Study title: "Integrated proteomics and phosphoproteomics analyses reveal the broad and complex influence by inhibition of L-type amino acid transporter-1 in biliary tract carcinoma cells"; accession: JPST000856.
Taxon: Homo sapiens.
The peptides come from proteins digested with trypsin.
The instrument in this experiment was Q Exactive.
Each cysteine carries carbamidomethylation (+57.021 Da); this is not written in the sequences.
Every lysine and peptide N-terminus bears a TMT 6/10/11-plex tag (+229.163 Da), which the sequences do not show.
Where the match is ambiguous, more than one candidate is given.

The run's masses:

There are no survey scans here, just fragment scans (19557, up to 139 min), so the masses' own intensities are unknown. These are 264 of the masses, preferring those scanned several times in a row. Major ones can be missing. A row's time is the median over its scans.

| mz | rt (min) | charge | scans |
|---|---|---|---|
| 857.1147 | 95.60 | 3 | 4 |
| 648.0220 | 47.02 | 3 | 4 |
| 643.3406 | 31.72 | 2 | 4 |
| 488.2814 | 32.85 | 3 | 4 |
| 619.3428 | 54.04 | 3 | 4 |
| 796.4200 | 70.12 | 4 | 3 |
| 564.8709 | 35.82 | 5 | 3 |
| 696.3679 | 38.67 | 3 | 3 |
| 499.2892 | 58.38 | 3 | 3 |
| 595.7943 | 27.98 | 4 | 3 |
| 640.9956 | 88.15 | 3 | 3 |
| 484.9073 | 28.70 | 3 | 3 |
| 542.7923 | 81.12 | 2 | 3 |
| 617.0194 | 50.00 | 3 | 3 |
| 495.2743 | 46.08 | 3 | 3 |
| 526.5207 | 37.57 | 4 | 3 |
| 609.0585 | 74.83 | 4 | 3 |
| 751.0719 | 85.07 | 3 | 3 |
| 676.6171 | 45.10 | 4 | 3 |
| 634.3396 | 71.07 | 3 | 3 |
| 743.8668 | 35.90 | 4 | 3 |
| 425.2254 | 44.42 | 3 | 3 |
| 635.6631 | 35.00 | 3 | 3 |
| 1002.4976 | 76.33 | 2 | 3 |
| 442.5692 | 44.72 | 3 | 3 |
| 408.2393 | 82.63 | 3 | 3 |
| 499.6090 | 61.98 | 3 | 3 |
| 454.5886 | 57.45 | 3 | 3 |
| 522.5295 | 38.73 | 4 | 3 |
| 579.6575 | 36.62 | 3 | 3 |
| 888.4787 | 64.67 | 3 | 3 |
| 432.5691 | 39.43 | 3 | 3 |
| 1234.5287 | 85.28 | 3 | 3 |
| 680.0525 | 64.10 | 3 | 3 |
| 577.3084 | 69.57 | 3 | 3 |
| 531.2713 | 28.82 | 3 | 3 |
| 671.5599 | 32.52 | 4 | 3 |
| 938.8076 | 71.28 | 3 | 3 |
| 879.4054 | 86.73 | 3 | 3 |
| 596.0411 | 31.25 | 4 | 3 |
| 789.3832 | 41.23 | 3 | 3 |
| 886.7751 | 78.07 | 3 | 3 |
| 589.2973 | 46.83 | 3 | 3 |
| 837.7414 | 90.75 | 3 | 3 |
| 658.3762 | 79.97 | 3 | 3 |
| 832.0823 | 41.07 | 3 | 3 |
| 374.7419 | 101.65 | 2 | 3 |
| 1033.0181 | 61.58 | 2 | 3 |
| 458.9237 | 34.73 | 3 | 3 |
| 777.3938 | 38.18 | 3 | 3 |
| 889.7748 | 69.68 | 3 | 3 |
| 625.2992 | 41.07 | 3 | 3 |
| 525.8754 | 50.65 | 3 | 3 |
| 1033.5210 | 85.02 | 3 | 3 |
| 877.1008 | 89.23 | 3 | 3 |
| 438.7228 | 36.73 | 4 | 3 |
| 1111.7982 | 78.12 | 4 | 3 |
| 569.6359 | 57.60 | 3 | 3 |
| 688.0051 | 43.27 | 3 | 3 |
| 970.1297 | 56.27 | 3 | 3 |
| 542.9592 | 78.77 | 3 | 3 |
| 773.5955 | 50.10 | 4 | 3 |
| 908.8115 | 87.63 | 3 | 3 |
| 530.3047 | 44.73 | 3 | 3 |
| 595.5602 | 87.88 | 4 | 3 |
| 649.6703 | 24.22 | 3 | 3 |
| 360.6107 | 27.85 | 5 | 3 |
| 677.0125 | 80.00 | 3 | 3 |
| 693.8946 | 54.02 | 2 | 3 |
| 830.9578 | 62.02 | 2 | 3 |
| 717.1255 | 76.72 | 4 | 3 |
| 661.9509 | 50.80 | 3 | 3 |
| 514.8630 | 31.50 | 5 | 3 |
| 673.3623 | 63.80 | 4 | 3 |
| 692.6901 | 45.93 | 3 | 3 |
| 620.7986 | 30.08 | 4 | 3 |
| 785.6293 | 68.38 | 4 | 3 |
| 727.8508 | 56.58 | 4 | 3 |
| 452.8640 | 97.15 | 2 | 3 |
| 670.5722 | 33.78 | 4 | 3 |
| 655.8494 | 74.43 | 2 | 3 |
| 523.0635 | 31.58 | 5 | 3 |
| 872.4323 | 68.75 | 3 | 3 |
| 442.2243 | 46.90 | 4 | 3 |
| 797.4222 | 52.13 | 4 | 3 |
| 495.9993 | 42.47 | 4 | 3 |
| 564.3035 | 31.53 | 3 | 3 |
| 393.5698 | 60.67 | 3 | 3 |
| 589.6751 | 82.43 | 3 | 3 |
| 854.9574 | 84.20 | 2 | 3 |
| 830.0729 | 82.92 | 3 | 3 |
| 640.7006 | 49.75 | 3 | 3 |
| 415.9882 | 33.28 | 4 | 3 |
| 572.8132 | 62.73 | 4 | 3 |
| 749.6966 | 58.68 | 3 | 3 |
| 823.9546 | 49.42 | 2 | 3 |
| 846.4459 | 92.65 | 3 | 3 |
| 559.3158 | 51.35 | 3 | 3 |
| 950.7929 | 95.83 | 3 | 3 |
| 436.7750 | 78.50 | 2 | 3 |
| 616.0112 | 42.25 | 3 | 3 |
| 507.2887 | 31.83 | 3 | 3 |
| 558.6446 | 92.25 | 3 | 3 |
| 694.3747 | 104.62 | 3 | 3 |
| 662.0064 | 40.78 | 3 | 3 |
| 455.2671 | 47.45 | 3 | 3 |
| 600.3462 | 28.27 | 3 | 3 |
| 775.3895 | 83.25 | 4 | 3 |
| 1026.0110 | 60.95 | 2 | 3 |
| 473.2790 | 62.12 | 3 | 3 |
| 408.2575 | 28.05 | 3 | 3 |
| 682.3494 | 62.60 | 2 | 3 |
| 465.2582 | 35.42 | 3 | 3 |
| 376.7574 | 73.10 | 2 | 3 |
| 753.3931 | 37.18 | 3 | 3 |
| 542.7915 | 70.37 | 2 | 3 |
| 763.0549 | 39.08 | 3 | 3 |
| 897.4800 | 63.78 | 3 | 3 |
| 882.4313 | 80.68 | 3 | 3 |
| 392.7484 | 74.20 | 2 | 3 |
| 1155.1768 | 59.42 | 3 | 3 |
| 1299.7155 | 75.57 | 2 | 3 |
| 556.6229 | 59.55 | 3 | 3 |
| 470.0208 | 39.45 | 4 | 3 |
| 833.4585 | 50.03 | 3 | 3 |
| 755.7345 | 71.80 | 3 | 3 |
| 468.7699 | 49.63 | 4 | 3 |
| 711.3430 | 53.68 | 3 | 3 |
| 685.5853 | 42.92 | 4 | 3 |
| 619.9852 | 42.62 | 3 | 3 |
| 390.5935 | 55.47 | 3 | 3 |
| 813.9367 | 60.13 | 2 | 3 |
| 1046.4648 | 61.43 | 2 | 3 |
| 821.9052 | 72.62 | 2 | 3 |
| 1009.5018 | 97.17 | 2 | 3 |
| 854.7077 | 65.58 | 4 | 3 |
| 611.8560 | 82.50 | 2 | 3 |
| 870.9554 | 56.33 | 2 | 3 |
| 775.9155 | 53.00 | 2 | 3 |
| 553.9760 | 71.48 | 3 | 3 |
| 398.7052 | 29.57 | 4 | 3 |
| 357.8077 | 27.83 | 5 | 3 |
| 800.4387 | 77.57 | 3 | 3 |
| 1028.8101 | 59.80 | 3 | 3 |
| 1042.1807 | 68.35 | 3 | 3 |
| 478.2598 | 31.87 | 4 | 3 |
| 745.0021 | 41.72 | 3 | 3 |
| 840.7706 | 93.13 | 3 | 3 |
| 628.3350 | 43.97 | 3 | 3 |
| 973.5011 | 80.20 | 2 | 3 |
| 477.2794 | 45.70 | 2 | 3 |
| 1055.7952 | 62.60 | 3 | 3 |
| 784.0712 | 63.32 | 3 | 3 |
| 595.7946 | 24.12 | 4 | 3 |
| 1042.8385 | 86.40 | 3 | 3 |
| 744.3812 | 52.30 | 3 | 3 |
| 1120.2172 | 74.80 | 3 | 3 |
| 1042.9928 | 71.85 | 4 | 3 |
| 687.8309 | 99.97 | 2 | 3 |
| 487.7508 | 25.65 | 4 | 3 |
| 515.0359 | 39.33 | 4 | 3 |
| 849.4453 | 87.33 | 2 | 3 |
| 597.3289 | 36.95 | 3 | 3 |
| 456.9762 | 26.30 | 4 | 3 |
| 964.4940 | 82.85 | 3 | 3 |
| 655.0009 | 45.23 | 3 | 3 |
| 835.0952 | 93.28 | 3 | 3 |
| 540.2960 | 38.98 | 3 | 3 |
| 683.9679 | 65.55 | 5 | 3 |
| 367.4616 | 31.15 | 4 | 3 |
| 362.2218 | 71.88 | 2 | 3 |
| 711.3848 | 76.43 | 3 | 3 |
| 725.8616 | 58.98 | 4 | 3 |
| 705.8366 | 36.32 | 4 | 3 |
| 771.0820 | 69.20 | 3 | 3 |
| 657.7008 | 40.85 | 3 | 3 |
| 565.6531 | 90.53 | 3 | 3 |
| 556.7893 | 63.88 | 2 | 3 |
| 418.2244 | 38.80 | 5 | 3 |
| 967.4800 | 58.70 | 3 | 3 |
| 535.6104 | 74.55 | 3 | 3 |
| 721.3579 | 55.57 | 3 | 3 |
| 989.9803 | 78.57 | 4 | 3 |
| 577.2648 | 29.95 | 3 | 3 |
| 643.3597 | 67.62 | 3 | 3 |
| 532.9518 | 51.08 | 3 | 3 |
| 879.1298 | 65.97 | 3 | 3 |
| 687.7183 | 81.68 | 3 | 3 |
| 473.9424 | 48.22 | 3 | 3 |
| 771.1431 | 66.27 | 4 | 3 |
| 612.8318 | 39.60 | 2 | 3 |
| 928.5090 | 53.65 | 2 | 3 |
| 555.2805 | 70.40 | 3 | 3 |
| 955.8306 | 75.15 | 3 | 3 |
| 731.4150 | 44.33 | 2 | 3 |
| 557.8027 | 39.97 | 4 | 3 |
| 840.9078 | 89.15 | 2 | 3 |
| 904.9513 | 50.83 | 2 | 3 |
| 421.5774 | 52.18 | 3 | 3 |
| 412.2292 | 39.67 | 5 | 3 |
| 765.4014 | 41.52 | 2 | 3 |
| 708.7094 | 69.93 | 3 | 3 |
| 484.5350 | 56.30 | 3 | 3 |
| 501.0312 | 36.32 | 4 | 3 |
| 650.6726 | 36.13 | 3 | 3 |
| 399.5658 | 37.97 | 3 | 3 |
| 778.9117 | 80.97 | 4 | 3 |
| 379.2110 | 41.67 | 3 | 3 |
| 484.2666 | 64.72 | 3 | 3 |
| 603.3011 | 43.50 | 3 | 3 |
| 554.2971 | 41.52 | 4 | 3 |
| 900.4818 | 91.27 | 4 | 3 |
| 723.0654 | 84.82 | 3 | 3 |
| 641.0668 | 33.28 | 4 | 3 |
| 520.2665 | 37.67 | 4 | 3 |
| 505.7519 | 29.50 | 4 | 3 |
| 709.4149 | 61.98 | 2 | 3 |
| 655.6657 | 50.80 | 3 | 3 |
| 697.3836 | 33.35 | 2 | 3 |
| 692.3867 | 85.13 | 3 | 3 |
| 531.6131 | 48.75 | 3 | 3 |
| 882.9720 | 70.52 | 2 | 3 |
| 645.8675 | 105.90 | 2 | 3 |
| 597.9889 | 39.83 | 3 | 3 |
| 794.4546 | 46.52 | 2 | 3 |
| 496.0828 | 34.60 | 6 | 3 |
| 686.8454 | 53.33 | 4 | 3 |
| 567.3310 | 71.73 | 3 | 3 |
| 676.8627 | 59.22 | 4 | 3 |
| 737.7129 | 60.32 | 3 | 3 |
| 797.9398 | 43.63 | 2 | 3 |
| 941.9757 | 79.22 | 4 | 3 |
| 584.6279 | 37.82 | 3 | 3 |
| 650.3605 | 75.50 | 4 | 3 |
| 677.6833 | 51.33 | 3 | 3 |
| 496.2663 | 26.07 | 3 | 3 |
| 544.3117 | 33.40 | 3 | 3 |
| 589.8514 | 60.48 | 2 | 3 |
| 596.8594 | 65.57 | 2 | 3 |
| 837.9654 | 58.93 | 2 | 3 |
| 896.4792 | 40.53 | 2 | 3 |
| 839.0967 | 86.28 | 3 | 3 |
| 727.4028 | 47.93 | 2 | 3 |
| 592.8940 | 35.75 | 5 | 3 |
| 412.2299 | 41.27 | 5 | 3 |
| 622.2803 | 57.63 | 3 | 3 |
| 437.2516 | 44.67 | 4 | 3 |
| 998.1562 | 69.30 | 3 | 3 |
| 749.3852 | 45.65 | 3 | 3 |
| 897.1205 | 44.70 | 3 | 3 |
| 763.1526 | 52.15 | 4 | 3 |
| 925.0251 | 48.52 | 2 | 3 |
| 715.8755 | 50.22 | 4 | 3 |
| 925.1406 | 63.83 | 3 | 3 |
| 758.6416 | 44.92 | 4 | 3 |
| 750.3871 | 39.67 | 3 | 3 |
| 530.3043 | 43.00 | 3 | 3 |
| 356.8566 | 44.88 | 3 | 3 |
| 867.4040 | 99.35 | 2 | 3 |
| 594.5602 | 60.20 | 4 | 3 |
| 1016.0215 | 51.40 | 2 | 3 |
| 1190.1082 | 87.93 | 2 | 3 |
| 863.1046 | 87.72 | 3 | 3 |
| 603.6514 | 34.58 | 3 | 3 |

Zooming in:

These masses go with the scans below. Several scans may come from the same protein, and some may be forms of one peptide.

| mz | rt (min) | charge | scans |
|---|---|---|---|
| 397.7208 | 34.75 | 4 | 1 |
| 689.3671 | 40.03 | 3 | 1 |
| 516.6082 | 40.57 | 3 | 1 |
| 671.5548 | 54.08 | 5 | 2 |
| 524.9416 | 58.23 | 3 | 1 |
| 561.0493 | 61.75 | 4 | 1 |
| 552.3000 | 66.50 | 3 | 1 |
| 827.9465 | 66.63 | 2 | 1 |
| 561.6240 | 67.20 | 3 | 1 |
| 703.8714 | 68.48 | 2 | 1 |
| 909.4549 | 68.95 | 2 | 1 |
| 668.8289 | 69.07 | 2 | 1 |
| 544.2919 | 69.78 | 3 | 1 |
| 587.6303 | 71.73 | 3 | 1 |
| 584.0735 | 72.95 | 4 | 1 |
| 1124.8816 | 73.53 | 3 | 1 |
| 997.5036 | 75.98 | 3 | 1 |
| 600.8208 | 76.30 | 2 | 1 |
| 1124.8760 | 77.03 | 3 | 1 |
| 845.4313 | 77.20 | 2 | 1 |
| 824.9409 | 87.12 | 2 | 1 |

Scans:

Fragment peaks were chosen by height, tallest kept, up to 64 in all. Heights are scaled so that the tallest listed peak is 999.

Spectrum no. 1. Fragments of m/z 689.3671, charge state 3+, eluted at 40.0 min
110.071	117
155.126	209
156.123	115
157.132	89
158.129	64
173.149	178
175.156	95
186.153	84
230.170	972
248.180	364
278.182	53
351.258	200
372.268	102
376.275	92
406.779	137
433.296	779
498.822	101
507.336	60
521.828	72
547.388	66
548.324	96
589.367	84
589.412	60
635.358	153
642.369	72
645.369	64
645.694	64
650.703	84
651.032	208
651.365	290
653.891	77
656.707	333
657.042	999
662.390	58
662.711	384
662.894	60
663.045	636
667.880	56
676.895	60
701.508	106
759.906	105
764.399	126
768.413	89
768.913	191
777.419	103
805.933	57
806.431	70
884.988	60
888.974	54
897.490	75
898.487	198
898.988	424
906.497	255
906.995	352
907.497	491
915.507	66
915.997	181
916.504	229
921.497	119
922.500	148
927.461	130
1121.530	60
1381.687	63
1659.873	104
Peptide matches:
- KRS(+79.97)QTYESDGK (95%)
Fragment matches:
| m/z | ion |
|---|---|
| 230.170 | whole tag |
| 372.268 | b2++ |
| 376.275 | y1 |
| 406.779 | b3-H3PO4++ |
| 433.296 | y2 |
| 548.324 | y3 |
| 635.358 | y4 |
| 656.707 | parent-H3PO4+++ |
| 764.399 | y5 |
| 768.413 | b9-H3PO4++ |
| 927.461 | y6 |
| 1381.687 | y10-H3PO4 |

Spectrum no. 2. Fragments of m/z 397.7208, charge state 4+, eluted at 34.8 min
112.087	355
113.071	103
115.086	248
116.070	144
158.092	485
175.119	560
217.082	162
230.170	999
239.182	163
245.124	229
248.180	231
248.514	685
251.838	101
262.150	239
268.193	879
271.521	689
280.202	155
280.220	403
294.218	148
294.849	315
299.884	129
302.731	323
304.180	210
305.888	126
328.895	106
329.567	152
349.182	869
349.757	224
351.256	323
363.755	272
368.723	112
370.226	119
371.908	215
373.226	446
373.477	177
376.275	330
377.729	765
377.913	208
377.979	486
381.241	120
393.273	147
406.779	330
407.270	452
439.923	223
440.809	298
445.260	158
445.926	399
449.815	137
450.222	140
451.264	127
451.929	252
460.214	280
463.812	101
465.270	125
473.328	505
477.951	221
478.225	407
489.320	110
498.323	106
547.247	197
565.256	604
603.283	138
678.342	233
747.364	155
Peptide matches:
- KRS(+79.97)ISESSR (99%)
Fragment matches:
| m/z | ion |
|---|---|
| 112.087 | immonium R-NH3 |
| 158.092 | y1-NH3 |
| 175.119 | y1 |
| 230.170 | whole tag |
| 245.124 | y2-NH3 |
| 248.514 | b2+++ |
| 262.150 | y2 |
| 294.218 | b1++ |
| 304.180 | b3+++ |
| 349.182 | y3 |
| 363.755 | b2-NH3++ |
| 373.226 | parent-H3PO4++++ |
| 373.477 | parent-H3PO4++++ 13C |
| 406.779 | b3-H3PO4++ |
| 460.214 | y4-H2O |
| 478.225 | y4 |
| 547.247 | y5-H2O |
| 565.256 | y5 |
| 678.342 | y6 |
| 747.364 | y7-H3PO4 |

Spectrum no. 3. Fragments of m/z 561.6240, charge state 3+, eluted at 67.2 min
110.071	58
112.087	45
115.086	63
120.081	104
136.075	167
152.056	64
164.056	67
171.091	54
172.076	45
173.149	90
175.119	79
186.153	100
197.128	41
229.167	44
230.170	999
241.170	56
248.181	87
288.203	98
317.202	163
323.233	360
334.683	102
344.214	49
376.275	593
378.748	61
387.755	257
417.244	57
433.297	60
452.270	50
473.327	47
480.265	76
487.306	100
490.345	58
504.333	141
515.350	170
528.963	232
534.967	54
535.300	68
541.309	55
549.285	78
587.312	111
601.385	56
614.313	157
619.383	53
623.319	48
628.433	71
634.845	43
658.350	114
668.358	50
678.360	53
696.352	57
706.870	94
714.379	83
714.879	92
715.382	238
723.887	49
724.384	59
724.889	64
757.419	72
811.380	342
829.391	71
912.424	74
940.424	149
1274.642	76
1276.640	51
Peptide matches:
- SYS(+79.97)FDEIRK (99%)
Fragment matches:
| m/z | ion |
|---|---|
| 112.087 | immonium R-NH3 |
| 120.081 | immonium F |
| 136.075 | immonium Y |
| 230.170 | whole tag |
| 317.202 | b1 |
| 323.233 | y3++ |
| 376.275 | y1 |
| 378.748 | y4-H2O++ |
| 387.755 | y4++ |
| 452.270 | a2 |
| 480.265 | b2 |
| 515.350 | y2-NH3 |
| 528.963 | parent-H3PO4+++ |
| 549.285 | b3-H3PO4 |
| 628.433 | y3-NH3 |
| 634.845 | y8-H3PO4++ |
| 696.352 | b4-H3PO4 |
| 811.380 | b5-H3PO4 |
| 940.424 | b6-H3PO4 |

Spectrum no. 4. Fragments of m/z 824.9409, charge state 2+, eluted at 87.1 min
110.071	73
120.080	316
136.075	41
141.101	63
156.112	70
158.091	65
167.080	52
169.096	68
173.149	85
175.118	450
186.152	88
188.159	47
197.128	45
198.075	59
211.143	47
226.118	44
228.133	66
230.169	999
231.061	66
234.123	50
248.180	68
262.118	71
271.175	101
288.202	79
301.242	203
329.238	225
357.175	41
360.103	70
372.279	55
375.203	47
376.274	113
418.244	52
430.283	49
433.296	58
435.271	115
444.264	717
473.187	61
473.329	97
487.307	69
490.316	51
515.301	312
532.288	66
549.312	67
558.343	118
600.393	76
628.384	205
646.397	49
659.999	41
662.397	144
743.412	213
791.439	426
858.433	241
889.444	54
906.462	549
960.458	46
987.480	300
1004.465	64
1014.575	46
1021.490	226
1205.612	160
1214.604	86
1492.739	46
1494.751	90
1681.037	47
Peptide matches:
- VDALN(+0.98)DEINFLR (99%)
Fragment matches:
| m/z | ion |
|---|---|
| 120.080 | immonium F |
| 158.091 | y1-NH3 |
| 175.118 | y1 |
| 228.133 | internal IN |
| 230.169 | whole tag |
| 231.061 | internal N(+0.98)D |
| 234.123 | internal NF-CO |
| 262.118 | internal NF |
| 271.175 | y2-NH3 |
| 288.202 | y2 |
| 301.242 | a1 |
| 329.238 | b1 |
| 357.175 | internal EIN |
| 360.103 | internal N(+0.98)DE |
| 375.203 | internal INF |
| 418.244 | y3-NH3 |
| 435.271 | y3 |
| 444.264 | b2 |
| 473.187 | internal LN(+0.98)DE |
| 487.307 | a3 |
| 515.301 | b3 |
| 532.288 | y4-NH3 |
| 549.312 | y4 |
| 600.393 | a4 |
| 628.384 | b4 |
| 662.397 | y5 |
| 743.412 | b5 |
| 791.439 | y6 |
| 858.433 | b6 |
| 889.444 | y7-NH3 |
| 906.462 | y7 |
| 987.480 | b7 |
| 1004.465 | y8-NH3 |
| 1021.490 | y8 |
| 1205.612 | y10 |
| 1214.604 | b9 |

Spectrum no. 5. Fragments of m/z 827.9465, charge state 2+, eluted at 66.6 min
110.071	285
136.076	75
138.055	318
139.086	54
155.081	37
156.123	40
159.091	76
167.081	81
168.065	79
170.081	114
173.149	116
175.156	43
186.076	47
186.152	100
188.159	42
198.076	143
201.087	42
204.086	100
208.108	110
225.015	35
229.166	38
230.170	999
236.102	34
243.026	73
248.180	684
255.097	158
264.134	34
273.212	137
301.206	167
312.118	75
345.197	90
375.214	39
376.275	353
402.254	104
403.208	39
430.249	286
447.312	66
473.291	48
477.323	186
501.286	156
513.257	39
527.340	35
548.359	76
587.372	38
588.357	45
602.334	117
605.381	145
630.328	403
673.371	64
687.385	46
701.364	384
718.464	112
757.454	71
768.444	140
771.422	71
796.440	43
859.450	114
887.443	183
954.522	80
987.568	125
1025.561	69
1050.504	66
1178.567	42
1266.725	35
Peptide matches:
- AEAEAWYQTK (99%)
Fragment matches:
| m/z | ion |
|---|---|
| 136.076 | immonium Y |
| 159.091 | immonium W |
| 230.170 | whole tag |
| 273.212 | a1 |
| 301.206 | b1 |
| 376.275 | y1 |
| 402.254 | a2 |
| 430.249 | b2 |
| 473.291 | a3 |
| 477.323 | y2 |
| 501.286 | b3 |
| 587.372 | y3-H2O |
| 588.357 | y3-NH3 |
| 602.334 | a4 |
| 605.381 | y3 |
| 630.328 | b4 |
| 673.371 | a5 |
| 701.364 | b5 |
| 768.444 | y4 |
| 859.450 | a6 |
| 887.443 | b6 |
| 954.522 | y5 |
| 1025.561 | y6 |
| 1050.504 | b7 |
| 1178.567 | b8 |

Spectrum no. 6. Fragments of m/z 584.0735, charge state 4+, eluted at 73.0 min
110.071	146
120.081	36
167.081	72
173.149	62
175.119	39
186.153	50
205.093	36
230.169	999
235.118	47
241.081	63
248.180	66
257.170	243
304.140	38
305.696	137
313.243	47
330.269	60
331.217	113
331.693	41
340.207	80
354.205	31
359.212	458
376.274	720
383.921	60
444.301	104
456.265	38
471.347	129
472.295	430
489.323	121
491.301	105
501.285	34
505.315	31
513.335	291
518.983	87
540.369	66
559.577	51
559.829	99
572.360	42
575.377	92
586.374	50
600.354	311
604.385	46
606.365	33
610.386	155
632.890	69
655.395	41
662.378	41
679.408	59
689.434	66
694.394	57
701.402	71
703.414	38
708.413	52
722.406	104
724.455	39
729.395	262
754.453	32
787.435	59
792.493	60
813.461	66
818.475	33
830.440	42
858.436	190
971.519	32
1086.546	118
Peptide matches:
- EIQEELDKLS(+79.97)PHK (99%)
Fragment matches:
| m/z | ion |
|---|---|
| 110.071 | immonium H |
| 230.169 | whole tag |
| 235.118 | internal PH |
| 257.170 | y2++ |
| 305.696 | y3++ |
| 331.217 | a1 |
| 340.207 | y4-H3PO4++ |
| 359.212 | b1 |
| 376.274 | y1 |
| 444.301 | a2 |
| 471.347 | internal KL |
| 472.295 | b2 |
| 513.335 | y2 |
| 559.577 | parent-H3PO4++++ |
| 559.829 | parent-H3PO4++++ 13C |
| 572.360 | a3 |
| 575.377 | y6-H3PO4++ |
| 586.374 | internal LDK |
| 600.354 | b3 |
| 610.386 | y3 |
| 632.890 | y7-H3PO4++ |
| 679.408 | y4-H3PO4 |
| 689.434 | y8-H3PO4++ |
| 701.402 | a4 |
| 722.406 | b8++ |
| 729.395 | b4 |
| 792.493 | y5-H3PO4 |
| 813.461 | b10-H3PO4++ |
| 818.475 | y10-H3PO4++ |
| 830.440 | a5 |
| 858.436 | b5 |
| 971.519 | b6 |
| 1086.546 | b7 |

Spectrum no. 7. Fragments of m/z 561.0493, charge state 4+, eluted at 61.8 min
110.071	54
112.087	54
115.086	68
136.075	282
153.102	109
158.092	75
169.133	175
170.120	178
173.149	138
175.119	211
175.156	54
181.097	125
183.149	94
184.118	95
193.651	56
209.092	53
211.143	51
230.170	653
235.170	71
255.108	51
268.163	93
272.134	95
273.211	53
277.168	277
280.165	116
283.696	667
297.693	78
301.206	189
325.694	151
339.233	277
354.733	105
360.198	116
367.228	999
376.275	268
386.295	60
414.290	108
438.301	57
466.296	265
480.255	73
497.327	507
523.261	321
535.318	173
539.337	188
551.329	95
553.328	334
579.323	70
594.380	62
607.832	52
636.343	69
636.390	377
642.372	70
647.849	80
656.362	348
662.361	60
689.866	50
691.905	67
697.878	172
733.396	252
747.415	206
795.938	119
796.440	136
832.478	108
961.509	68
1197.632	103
Peptide matches:
- HVSPVT(+79.97)PPREVPIYANR (99%)
Fragment matches:
| m/z | ion |
|---|---|
| 110.071 | immonium H |
| 112.087 | immonium R-NH3 |
| 136.075 | immonium Y |
| 158.092 | y1-NH3 |
| 175.119 | y1 |
| 183.149 | internal PI-CO |
| 184.118 | b1++ |
| 211.143 | internal PI |
| 230.170 | whole tag |
| 268.163 | b3-H2O++ |
| 272.134 | y2-NH3 |
| 277.168 | b3++ |
| 325.694 | b4++ |
| 339.233 | a1 |
| 360.198 | y3 |
| 367.228 | b1 |
| 438.301 | a2 |
| 466.296 | b2 |
| 480.255 | internal PPRE |
| 523.261 | y4 |
| 535.318 | b3-H2O |
| 553.328 | b3 |
| 579.323 | internal PPREV |
| 607.832 | y10++ |
| 636.343 | y5 |
| 647.849 | y11-NH3++ |
| 656.362 | y11++ |
| 697.878 | y12-H3PO4++ |
| 733.396 | y6 |
| 747.415 | y13-H3PO4++ |
| 795.938 | y14-H3PO4++ |
| 796.440 | y14-H3PO4++ 13C |
| 961.509 | y8 |
| 1197.632 | y10-NH3 |

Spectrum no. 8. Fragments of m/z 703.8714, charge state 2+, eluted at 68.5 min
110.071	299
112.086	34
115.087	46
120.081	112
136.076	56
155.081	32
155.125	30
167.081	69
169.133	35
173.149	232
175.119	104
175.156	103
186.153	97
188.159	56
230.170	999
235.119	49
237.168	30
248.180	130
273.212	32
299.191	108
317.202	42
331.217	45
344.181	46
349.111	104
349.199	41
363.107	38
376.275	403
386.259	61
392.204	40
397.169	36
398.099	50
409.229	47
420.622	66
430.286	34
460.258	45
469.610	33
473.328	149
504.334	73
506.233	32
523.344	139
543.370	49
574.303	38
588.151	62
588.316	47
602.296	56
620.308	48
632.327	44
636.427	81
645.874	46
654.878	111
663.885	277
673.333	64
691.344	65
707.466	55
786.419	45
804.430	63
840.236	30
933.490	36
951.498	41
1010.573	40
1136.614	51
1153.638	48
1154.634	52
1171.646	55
Peptide matches:
- S(+79.97)SSEALFK (90%)
Fragment matches:
| m/z | ion |
|---|---|
| 120.081 | immonium F |
| 230.170 | whole tag |
| 376.275 | y1 |
| 397.169 | b1 |
| 523.344 | y2 |
| 602.296 | b4-H3PO4 |
| 636.427 | y3 |
| 654.878 | parent-H3PO4++ |
| 673.333 | b5-H3PO4 |
| 707.466 | y4 |
| 786.419 | b6-H3PO4 |
| 933.490 | b7-H3PO4 |
| 1010.573 | y7 |

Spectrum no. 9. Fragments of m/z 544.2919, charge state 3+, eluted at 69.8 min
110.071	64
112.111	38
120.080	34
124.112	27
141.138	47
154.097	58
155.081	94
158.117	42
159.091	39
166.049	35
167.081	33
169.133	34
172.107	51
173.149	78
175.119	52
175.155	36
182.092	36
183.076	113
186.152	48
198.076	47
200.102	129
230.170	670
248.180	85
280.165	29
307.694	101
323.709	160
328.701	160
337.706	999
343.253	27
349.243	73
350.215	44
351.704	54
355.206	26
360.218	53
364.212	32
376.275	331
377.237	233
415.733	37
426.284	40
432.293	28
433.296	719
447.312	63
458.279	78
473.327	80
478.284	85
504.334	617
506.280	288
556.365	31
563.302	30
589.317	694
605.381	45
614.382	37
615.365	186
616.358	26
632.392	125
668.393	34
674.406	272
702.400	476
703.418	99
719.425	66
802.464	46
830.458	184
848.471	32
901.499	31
Peptide matches:
- FET(+79.97)LQAQAGK (99%)
Fragment matches:
| m/z | ion |
|---|---|
| 120.080 | immonium F |
| 172.107 | internal QA-CO |
| 200.102 | internal QA |
| 230.170 | whole tag |
| 349.243 | a1 |
| 376.275 | y1 |
| 377.237 | b1 |
| 433.296 | y2 |
| 478.284 | a2 |
| 504.334 | y3 |
| 506.280 | b2 |
| 589.317 | b3-H3PO4 |
| 614.382 | y4-H2O |
| 615.365 | y4-NH3 |
| 632.392 | y4 |
| 702.400 | b4-H3PO4 |
| 830.458 | b5-H3PO4 |
| 901.499 | b6-H3PO4 |

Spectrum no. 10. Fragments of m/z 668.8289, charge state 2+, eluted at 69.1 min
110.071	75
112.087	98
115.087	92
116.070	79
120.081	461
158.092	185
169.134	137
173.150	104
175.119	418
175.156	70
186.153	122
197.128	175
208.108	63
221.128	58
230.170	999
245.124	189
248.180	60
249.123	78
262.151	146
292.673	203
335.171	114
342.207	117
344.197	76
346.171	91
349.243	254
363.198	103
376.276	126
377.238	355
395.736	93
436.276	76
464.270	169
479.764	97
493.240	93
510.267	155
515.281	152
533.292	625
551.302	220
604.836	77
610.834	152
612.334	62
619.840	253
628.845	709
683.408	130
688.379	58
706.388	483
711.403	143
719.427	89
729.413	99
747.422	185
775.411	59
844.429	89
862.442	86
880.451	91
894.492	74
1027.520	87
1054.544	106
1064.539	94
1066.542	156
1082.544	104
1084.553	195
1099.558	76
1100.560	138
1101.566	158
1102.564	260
Peptide matches:
- FSS(+79.97)PVFTSR (99%)
Fragment matches:
| m/z | ion |
|---|---|
| 112.087 | immonium R-NH3 |
| 120.081 | immonium F |
| 158.092 | y1-NH3 |
| 175.119 | y1 |
| 230.170 | whole tag |
| 245.124 | y2-NH3 |
| 262.151 | y2 |
| 344.197 | internal PVF |
| 346.171 | y3-NH3 |
| 349.243 | a1 |
| 363.198 | y3 |
| 377.238 | b1 |
| 436.276 | a2 |
| 464.270 | b2 |
| 493.240 | y4-NH3 |
| 510.267 | y4 |
| 533.292 | b3-H3PO4 |
| 619.840 | parent-H3PO4++ |
| 688.379 | y6-H2O |
| 706.388 | y6 |
| 729.413 | b5-H3PO4 |
| 775.411 | y7-H3PO4 |
| 862.442 | y8-H3PO4 |

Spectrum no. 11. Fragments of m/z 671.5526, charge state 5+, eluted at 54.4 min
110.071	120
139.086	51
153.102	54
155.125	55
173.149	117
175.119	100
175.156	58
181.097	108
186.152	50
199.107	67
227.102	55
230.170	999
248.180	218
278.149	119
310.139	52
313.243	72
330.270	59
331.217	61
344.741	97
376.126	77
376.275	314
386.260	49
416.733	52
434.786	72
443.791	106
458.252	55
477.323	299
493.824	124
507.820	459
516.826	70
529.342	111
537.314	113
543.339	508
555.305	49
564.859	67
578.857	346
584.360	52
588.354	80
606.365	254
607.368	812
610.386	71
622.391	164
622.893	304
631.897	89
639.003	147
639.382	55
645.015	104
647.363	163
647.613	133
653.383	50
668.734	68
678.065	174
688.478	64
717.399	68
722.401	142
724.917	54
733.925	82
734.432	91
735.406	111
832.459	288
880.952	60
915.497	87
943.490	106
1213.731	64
Peptide matches:
- TKPTQAAGPSS(+79.97)PQKPPT(+79.97)PEETK (70%)
- TKPTQAAGPS(+79.97)SPQKPPT(+79.97)PEETK (15%)
The site of the modification is ambiguous.
Fragment matches under the best match:
| m/z | ion |
|---|---|
| 181.097 | internal PT-H2O |
| 199.107 | internal PT |
| 227.102 | internal PE |
| 230.170 | whole tag |
| 331.217 | b1 |
| 344.741 | b2++ |
| 376.126 | internal PPT(+79.97) |
| 376.275 | y1 |
| 416.733 | y5++ |
| 434.786 | b4-H2O++ |
| 443.791 | b4++ |
| 458.252 | y6-H3PO4++ |
| 477.323 | y2 |
| 507.820 | b5++ |
| 543.339 | b6++ |
| 555.305 | y8-H3PO4++ |
| 578.857 | b7++ |
| 588.354 | y3-H2O |
| 606.365 | y3 |
| 607.368 | b8++ |
| 688.478 | b2 |
| 717.399 | y4-H2O |
| 733.925 | b11-H3PO4++ |
| 734.432 | b11-H3PO4++ 13C |
| 735.406 | y4 |
| 832.459 | y5 |
| 915.497 | y6-H3PO4 |
| 1213.731 | b8 |

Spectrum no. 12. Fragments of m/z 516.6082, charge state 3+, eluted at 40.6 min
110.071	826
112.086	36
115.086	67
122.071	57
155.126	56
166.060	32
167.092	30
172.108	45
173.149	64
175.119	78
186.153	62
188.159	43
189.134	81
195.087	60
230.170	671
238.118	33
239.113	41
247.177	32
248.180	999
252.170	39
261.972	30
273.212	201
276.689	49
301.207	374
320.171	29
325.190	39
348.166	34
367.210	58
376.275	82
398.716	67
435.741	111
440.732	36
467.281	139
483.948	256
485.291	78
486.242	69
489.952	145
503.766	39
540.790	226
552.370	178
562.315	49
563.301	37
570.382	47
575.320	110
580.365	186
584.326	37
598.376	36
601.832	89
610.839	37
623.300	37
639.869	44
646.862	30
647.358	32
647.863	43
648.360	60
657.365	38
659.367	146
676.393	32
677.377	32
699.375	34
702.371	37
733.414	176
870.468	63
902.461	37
Peptide matches:
- APT(+79.97)VHEMPK (85%)
Fragment matches:
| m/z | ion |
|---|---|
| 110.071 | immonium H |
| 230.170 | whole tag |
| 273.212 | a1 |
| 301.207 | b1 |
| 367.210 | y4++ |
| 376.275 | y1 |
| 435.741 | y5++ |
| 483.948 | parent-H3PO4+++ |
| 575.320 | y8-H3PO4++ |
| 580.365 | b4-H3PO4 |
| 733.414 | y4 |
| 870.468 | y5 |

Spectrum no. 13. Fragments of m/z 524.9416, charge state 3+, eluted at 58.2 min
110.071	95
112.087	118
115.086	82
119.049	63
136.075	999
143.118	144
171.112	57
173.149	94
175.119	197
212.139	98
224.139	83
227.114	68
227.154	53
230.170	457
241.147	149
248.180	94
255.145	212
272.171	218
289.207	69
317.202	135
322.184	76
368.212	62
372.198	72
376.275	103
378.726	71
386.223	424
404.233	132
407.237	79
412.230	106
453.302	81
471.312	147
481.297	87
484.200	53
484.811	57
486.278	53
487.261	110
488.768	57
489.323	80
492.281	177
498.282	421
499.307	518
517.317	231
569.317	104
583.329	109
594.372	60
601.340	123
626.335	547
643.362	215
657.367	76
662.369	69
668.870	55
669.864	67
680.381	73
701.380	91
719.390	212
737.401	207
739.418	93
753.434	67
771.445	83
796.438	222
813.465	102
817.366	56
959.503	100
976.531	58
Peptide matches:
- SS(+79.97)LYGLGASRPR (95%)
Fragment matches:
| m/z | ion |
|---|---|
| 112.087 | immonium R-NH3 |
| 136.075 | immonium Y |
| 143.118 | internal GL-CO |
| 171.112 | internal GL |
| 175.119 | y1 |
| 230.170 | whole tag |
| 255.145 | y2-NH3 |
| 272.171 | y2 |
| 289.207 | a1 |
| 317.202 | b1 |
| 322.184 | y6++ |
| 372.198 | internal GASR |
| 378.726 | y7++ |
| 386.223 | b2-H3PO4 |
| 407.237 | y8++ |
| 412.230 | internal ASRP |
| 484.200 | b2 |
| 488.768 | y9++ |
| 492.281 | parent-H3PO4+++ |
| 498.282 | y4-NH3 |
| 499.307 | b3-H3PO4 |
| 569.317 | y5-NH3 |
| 626.335 | y6-NH3 |
| 643.362 | y6 |
| 662.369 | b4-H3PO4 |
| 719.390 | b5-H3PO4 |
| 739.418 | y7-NH3 |
| 796.438 | y8-NH3 |
| 813.465 | y8 |
| 817.366 | b5 |
| 959.503 | y9-NH3 |
| 976.531 | y9 |

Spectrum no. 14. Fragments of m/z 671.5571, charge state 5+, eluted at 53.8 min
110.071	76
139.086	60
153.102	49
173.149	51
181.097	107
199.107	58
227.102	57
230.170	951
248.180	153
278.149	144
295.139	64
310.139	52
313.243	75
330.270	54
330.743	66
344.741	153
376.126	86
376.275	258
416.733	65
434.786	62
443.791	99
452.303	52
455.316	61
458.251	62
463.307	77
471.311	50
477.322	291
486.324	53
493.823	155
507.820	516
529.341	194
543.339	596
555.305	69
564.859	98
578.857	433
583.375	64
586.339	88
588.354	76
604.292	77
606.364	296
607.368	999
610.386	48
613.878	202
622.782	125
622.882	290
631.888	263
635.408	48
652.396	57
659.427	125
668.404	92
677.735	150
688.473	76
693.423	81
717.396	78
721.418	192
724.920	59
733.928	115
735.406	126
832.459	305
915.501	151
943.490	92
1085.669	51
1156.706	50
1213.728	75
Peptide matches:
- TKPTQAAGPSS(+79.97)PQKPPT(+79.97)PEETK (80%)
- TKPTQAAGPS(+79.97)SPQKPPT(+79.97)PEETK (20%)
The site of the modification is ambiguous.
Fragment matches under the best match:
| m/z | ion |
|---|---|
| 181.097 | internal PT-H2O |
| 199.107 | internal PT |
| 227.102 | internal PE |
| 230.170 | whole tag |
| 344.741 | b2++ |
| 376.126 | internal PPT(+79.97) |
| 376.275 | y1 |
| 416.733 | y5++ |
| 434.786 | b4-H2O++ |
| 443.791 | b4++ |
| 455.316 | internal KP |
| 458.251 | y6-H3PO4++ |
| 477.322 | y2 |
| 486.324 | internal QK |
| 507.820 | b5++ |
| 543.339 | b6++ |
| 555.305 | y8-H3PO4++ |
| 578.857 | b7++ |
| 583.375 | internal PQK |
| 588.354 | y3-H2O |
| 604.292 | y8++ |
| 606.364 | y3 |
| 607.368 | b8++ |
| 688.473 | b2 |
| 717.396 | y4-H2O |
| 735.406 | y4 |
| 832.459 | y5 |
| 915.501 | y6-H3PO4 |
| 1085.669 | b6 |
| 1156.706 | b7 |
| 1213.728 | b8 |

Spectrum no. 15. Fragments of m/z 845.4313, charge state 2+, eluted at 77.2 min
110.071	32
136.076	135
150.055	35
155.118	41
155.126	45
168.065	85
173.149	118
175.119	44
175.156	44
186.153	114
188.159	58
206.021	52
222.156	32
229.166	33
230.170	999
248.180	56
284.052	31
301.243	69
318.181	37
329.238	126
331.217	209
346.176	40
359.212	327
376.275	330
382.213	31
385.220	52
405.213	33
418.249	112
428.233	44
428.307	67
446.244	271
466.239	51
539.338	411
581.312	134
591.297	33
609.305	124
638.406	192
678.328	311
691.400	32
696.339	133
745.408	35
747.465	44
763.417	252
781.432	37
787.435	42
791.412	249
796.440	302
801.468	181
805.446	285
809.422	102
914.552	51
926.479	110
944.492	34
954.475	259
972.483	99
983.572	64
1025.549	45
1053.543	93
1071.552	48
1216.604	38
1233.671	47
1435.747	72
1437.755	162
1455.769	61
Peptide matches:
- ESYS(+79.97)IYVYK (99%)
Fragment matches:
| m/z | ion |
|---|---|
| 136.076 | immonium Y |
| 230.170 | whole tag |
| 331.217 | a1 |
| 359.212 | b1 |
| 376.275 | y1 |
| 418.249 | a2 |
| 428.233 | b2-H2O |
| 446.244 | b2 |
| 539.338 | y2 |
| 581.312 | a3 |
| 591.297 | b3-H2O |
| 609.305 | b3 |
| 638.406 | y3 |
| 678.328 | b4-H3PO4 |
| 791.412 | b5-H3PO4 |
| 796.440 | parent-H3PO4++ |
| 801.468 | y4 |
| 914.552 | y5 |
| 954.475 | b6-H3PO4 |
| 983.572 | y6-H3PO4 |
| 1053.543 | b7-H3PO4 |
| 1216.604 | b8-H3PO4 |
| 1233.671 | y8-H3PO4 |

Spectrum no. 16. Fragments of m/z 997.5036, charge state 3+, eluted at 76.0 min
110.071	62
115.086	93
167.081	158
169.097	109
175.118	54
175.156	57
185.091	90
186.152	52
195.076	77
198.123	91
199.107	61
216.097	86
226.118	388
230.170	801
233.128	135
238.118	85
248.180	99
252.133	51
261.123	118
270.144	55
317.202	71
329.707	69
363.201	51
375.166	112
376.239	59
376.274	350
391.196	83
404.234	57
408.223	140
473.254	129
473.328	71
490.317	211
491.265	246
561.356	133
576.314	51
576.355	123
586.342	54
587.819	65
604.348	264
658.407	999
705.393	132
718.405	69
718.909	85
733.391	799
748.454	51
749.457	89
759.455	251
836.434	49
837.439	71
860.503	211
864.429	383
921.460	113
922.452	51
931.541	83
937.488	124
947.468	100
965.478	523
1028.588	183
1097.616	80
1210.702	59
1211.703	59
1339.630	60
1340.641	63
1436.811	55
Peptide matches:
- SSSLEM(+15.99)TPYNTPQLS(+79.97)PATTPANK with an M+1 precursor (80%)
- SSSLEM(+15.99)T(+79.97)PYNTPQLSPATTPANK with an M+1 precursor (10%)
The site of the modification is ambiguous.
Fragment matches under the best match:
| m/z | ion |
|---|---|
| 169.097 | internal PA |
| 198.123 | internal PQ-CO |
| 199.107 | internal TP |
| 216.097 | internal NT |
| 226.118 | internal PQ |
| 230.170 | whole tag |
| 233.128 | internal PY-CO |
| 252.133 | internal PAT-H2O |
| 261.123 | internal PY |
| 270.144 | internal PAT |
| 317.202 | b1 |
| 329.707 | y4++ |
| 375.166 | internal PYN |
| 376.239 | a2 |
| 376.274 | y1 |
| 404.234 | b2 |
| 473.254 | b3-H2O |
| 490.317 | y2 |
| 491.265 | b3 |
| 561.356 | y3 |
| 576.355 | a4 |
| 586.342 | b4-H2O |
| 604.348 | b4 |
| 658.407 | y4 |
| 705.393 | a5 |
| 718.405 | y12-H3PO4++ |
| 718.909 | y12-H3PO4++ 13C |
| 733.391 | b5 |
| 759.455 | y5 |
| 860.503 | y6 |
| 931.541 | y7 |
| 947.468 | y15-H2O++ |
| 1028.588 | y8 |
| 1097.616 | y9-H3PO4 |
| 1210.702 | y10-H3PO4 |
| 1211.703 | y10-H3PO4 13C |

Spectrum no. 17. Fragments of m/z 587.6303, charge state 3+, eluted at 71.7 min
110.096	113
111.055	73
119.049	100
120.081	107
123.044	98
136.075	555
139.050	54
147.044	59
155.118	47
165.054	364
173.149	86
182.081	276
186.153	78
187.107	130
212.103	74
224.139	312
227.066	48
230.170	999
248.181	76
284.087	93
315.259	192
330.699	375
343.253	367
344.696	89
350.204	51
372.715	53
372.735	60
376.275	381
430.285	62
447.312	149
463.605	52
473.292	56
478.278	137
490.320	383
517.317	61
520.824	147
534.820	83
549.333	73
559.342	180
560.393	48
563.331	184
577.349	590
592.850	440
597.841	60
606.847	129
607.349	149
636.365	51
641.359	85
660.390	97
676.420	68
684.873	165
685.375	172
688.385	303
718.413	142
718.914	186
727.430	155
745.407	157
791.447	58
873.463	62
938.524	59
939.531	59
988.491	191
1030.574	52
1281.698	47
Peptide matches:
- LSSARPGGLGSS(+79.97)SLY (60%)
- LSSARPGGLGS(+79.97)SSLY (25%)
- LSSARPGGLGSSS(+79.97)LY (15%)
The site of the modification is ambiguous.
Fragment matches under the best match:
| m/z | ion |
|---|---|
| 136.075 | immonium Y |
| 182.081 | y1 |
| 212.103 | internal PGG |
| 230.170 | whole tag |
| 315.259 | a1 |
| 343.253 | b1 |
| 372.735 | b5++ |
| 430.285 | b2 |
| 478.278 | b8++ |
| 517.317 | b3 |
| 534.820 | b9++ |
| 563.331 | b10++ |
| 597.841 | b11-H2O++ |
| 606.847 | b11++ |
| 607.349 | b11++ 13C |
| 641.359 | b12-H3PO4++ |
| 684.873 | b13-H3PO4++ |
| 685.375 | b13-H3PO4++ 13C |
| 727.430 | b5-NH3 |
| 938.524 | b8-NH3 |
| 939.531 | b8-NH3 13C |
| 1281.698 | b12-H3PO4 |

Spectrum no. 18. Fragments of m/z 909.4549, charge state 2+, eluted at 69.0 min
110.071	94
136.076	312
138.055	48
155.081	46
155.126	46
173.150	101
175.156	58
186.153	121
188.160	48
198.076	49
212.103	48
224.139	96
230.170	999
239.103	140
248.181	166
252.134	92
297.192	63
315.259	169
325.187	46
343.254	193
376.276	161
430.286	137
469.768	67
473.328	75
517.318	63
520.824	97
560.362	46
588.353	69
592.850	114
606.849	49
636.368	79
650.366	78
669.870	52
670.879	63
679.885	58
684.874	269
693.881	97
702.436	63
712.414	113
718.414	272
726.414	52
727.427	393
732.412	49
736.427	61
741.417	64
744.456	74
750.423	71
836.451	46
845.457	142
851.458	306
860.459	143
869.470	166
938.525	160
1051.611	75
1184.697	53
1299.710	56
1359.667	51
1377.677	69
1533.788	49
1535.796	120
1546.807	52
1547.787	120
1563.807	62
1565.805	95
Peptide matches:
- LSSARPGGLGSSS(+79.97)LYG (95%)
Fragment matches:
| m/z | ion |
|---|---|
| 136.076 | immonium Y |
| 212.103 | internal PGG |
| 230.170 | whole tag |
| 239.103 | y2 |
| 315.259 | a1 |
| 325.187 | internal PGGL |
| 343.254 | b1 |
| 430.286 | b2 |
| 469.768 | b8-NH3++ |
| 517.318 | b3 |
| 560.362 | a4 |
| 588.353 | b4 |
| 606.849 | b11++ |
| 650.366 | b12++ |
| 684.874 | b13-H3PO4++ |
| 727.427 | b5-NH3 |
| 741.417 | b14-H3PO4++ |
| 744.456 | b5 |
| 860.459 | parent-H3PO4++ |
| 938.525 | b8-NH3 |
| 1051.611 | b9-NH3 |
| 1299.710 | b12 |
| 1377.677 | y15-H3PO4 |

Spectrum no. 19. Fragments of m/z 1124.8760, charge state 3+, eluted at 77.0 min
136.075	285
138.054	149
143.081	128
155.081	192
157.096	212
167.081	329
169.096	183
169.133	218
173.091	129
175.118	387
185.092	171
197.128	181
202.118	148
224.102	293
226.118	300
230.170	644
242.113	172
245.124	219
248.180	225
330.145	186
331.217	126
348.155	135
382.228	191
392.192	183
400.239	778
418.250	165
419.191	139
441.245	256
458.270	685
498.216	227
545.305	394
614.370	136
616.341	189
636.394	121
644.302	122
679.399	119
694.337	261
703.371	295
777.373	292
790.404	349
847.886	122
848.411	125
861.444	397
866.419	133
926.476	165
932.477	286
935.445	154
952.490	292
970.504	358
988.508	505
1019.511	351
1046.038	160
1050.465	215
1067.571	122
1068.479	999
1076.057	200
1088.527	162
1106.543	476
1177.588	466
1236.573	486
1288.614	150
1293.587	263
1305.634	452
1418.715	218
Peptide matches:
- TS(+79.97)PVTASDPAGPSYAAATLQASSAASSASPVSR (95%)
Fragment matches:
| m/z | ion |
|---|---|
| 136.075 | immonium Y |
| 143.081 | internal AA |
| 155.081 | internal GP |
| 157.096 | internal PS-CO |
| 167.081 | internal PS-H2O |
| 169.096 | internal PA |
| 169.133 | internal PV-CO |
| 173.091 | internal TA |
| 175.118 | y1 |
| 185.092 | internal PS |
| 197.128 | internal PV |
| 224.102 | internal GPS-H2O |
| 226.118 | internal PAG |
| 230.170 | whole tag |
| 242.113 | internal GPS |
| 245.124 | y2-NH3 |
| 330.145 | internal PSY-H2O |
| 331.217 | b1 |
| 348.155 | internal PSY |
| 400.239 | b2-H3PO4 |
| 419.191 | internal PSYA |
| 441.245 | y4-NH3 |
| 458.270 | y4 |
| 498.216 | b2 |
| 545.305 | y5 |
| 616.341 | y6 |
| 694.337 | b4 |
| 703.371 | y7 |
| 777.373 | b5-H2O |
| 790.404 | y8 |
| 848.411 | b6-H2O |
| 861.444 | y9 |
| 866.419 | b6 |
| 932.477 | y10 |
| 935.445 | b7-H2O |
| 970.504 | b8-H3PO4 |
| 1019.511 | y11 |
| 1050.465 | b8-H2O |
| 1068.479 | b8 |
| 1088.527 | y12-H2O |
| 1106.543 | y12 |
| 1177.588 | y13 |
| 1236.573 | b10 |
| 1288.614 | y14-NH3 |
| 1293.587 | b11 |
| 1305.634 | y14 |
| 1418.715 | y15 |

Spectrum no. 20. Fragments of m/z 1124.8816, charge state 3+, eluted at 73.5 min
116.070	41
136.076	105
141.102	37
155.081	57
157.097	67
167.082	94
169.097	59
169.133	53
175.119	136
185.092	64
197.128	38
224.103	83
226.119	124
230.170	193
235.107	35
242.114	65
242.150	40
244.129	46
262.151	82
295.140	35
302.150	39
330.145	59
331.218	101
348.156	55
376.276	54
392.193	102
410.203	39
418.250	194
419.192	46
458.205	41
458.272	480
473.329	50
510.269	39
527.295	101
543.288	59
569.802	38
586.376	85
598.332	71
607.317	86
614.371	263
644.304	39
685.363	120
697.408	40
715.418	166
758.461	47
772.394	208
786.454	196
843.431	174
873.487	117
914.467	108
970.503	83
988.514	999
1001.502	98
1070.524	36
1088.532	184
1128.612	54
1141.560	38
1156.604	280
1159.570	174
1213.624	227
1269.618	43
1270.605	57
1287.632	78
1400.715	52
The same precursor as scan 19, but 4 min earlier. A modification may sit on another residue here, which would move the fragments between the two sites. The peaks in common include scan 19's b1, y1 and y4.
Peptide matches:
- TSPVTASDPAGPSYAAATLQASSAASSAS(+79.97)PVSR (99%)
Fragment matches:
| m/z | ion |
|---|---|
| 136.076 | immonium Y |
| 141.102 | internal PA-CO |
| 155.081 | internal GP |
| 157.097 | internal SP-CO |
| 167.082 | internal SP-H2O |
| 169.097 | internal PA |
| 169.133 | internal PV-CO |
| 175.119 | y1 |
| 185.092 | internal SP |
| 197.128 | internal PV |
| 224.103 | internal GPS-H2O |
| 226.119 | internal PAG |
| 230.170 | whole tag |
| 235.107 | internal YA |
| 242.114 | internal GPS |
| 242.150 | internal LQ |
| 244.129 | internal AAT |
| 262.151 | y2 |
| 330.145 | internal PSY-H2O |
| 331.218 | b1 |
| 348.156 | internal PSY |
| 410.203 | internal PAGPS |
| 418.250 | b2 |
| 419.192 | internal PSYA |
| 458.272 | y4 |
| 527.295 | y5-H3PO4 |
| 586.376 | a4 |
| 598.332 | y6-H3PO4 |
| 614.371 | b4 |
| 685.363 | y7-H3PO4 |
| 697.408 | b5-H2O |
| 715.418 | b5 |
| 758.461 | a6 |
| 772.394 | y8-H3PO4 |
| 786.454 | b6 |
| 843.431 | y9-H3PO4 |
| 873.487 | b7 |
| 914.467 | y10-H3PO4 |
| 970.503 | b8-H2O |
| 988.514 | b8 |
| 1001.502 | y11-H3PO4 |
| 1088.532 | y12-H3PO4 |
| 1128.612 | a10 |
| 1156.604 | b10 |
| 1159.570 | y13-H3PO4 |
| 1213.624 | b11 |
| 1287.632 | y14-H3PO4 |
| 1400.715 | y15-H3PO4 |

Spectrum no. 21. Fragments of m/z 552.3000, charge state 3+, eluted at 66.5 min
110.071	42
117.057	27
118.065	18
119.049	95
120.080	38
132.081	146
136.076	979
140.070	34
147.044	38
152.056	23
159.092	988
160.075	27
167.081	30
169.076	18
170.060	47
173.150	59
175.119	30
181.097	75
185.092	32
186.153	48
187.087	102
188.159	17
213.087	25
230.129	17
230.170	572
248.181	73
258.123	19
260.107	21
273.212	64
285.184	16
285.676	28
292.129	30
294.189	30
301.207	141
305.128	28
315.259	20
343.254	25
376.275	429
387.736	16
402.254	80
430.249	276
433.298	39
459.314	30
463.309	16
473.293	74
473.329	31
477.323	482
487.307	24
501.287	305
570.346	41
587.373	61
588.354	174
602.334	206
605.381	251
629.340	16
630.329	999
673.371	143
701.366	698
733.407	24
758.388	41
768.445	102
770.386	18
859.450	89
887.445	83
The same neutral mass as scan 5, in a different charge state and at about the same time. Recurring here: that scan's b3, b4, b5, b6, y1, y2, y3 and y4.
Peptide matches:
- AEAEAWYQTK (99%)
Fragment matches:
| m/z | ion |
|---|---|
| 136.076 | immonium Y |
| 159.092 | immonium W |
| 230.129 | internal AW-CO |
| 230.170 | whole tag |
| 258.123 | internal AW |
| 273.212 | a1 |
| 292.129 | internal YQ |
| 294.189 | y3-H2O++ |
| 301.207 | b1 |
| 376.275 | y1 |
| 402.254 | a2 |
| 430.249 | b2 |
| 459.314 | y2-H2O |
| 473.293 | a3 |
| 477.323 | y2 |
| 501.287 | b3 |
| 587.373 | y3-H2O |
| 588.354 | y3-NH3 |
| 602.334 | a4 |
| 605.381 | y3 |
| 630.329 | b4 |
| 673.371 | a5 |
| 701.366 | b5 |
| 768.445 | y4 |
| 859.450 | a6 |
| 887.445 | b6 |

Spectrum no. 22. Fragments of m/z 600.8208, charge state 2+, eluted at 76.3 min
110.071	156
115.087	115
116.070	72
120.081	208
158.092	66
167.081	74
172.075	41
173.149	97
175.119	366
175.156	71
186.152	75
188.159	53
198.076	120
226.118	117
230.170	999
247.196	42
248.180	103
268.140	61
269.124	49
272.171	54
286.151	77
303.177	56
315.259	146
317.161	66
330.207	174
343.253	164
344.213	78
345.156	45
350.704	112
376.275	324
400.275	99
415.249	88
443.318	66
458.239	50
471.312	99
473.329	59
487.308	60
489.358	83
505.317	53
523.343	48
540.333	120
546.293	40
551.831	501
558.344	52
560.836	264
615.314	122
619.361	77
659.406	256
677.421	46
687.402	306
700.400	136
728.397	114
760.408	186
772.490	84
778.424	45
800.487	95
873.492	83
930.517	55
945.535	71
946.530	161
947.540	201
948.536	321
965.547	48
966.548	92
Peptide matches:
- IGAS(+79.97)FLQR (99%)
Fragment matches:
| m/z | ion |
|---|---|
| 120.081 | immonium F |
| 158.092 | y1-NH3 |
| 175.119 | y1 |
| 230.170 | whole tag |
| 286.151 | y2-NH3 |
| 303.177 | y2 |
| 315.259 | a1 |
| 343.253 | b1 |
| 400.275 | b2 |
| 443.318 | a3 |
| 471.312 | b3 |
| 540.333 | b4-H3PO4 |
| 551.831 | parent-H3PO4++ |
| 687.402 | b5-H3PO4 |
| 760.408 | y7-H3PO4 |
| 800.487 | b6-H3PO4 |

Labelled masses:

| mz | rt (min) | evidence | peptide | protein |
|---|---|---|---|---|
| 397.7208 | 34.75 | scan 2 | KRS(+79.97)ISESSR | PNN |
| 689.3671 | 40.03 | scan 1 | KRS(+79.97)QTYESDGK | ADAM9 |
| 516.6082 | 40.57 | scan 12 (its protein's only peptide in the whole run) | APT(+79.97)VHEMPK | PIERCE1 (rests on one peptide) |
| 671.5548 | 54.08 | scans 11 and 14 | TKPTQAAGPSS(+79.97)PQKPPT(+79.97)PEETK (site uncertain) | XRCC1 |
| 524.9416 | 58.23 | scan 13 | SS(+79.97)LYGLGASRPR | KRT7 (or a close relative) |
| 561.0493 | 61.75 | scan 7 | HVSPVT(+79.97)PPREVPIYANR | ADAM9 |
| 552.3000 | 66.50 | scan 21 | AEAEAWYQTK | KRT7 (or a close relative) |
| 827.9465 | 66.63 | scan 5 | AEAEAWYQTK | KRT7 (or a close relative) |
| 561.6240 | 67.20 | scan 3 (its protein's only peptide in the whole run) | SYS(+79.97)FDEIRK | NAMPT (rests on one peptide) |
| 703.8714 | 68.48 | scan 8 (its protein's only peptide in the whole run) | S(+79.97)SSEALFK | MLLT3 (rests on one peptide) |
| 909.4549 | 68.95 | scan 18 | LSSARPGGLGSSS(+79.97)LYG | KRT7 (or a close relative) |
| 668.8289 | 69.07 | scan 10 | FSS(+79.97)PVFTSR | KRT7 (or a close relative) |
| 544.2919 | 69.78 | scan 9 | FET(+79.97)LQAQAGK | KRT7 (or a close relative) |
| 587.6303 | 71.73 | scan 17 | LSSARPGGLGSS(+79.97)SLY (site uncertain) | KRT7 (or a close relative) |
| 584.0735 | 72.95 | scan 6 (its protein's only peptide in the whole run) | EIQEELDKLS(+79.97)PHK | KIAA0753 (rests on one peptide) |
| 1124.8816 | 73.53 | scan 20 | TSPVTASDPAGPSYAAATLQASSAASSAS(+79.97)PVSR | XRCC1 |
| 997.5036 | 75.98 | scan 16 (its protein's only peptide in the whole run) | SSSLEM(+15.99)TPYNTPQLS(+79.97)PATTPANK with an M+1 precursor (site uncertain) | GAPVD1 (rests on one peptide) |
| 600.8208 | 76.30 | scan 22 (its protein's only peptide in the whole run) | IGAS(+79.97)FLQR | GOT2 (rests on one peptide) |
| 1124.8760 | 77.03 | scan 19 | TS(+79.97)PVTASDPAGPSYAAATLQASSAASSASPVSR | XRCC1 |
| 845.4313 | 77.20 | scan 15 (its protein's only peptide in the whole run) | ESYS(+79.97)IYVYK | H2BC11 (or a close relative) (rests on one peptide) |
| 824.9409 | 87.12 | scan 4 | VDALN(+0.98)DEINFLR | KRT7 (or a close relative) |

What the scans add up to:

- Scans 1 and 7: 2 peptides of Disintegrin and metalloproteinase domain-containing protein 9 (ADAM9, Q13443). These scans cover residues 731-741 and 756-772 of its 819 residues.
- Scans 4, 5, 9, 10, 13, 17, 18 and 21: 7 peptides of Keratin, type II cytoskeletal 7 (KRT7, P08729). These scans cover residues 5-13, 26-48, 215-226 and 277-296 of its 469 residues. 1 of the peptides could also come from a close relative.
- Scans 11, 14, 19 and 20: 2 peptides of DNA repair protein XRCC1 (XRCC1, P18887). These scans cover residues 198-230 and 437-458 of its 633 residues.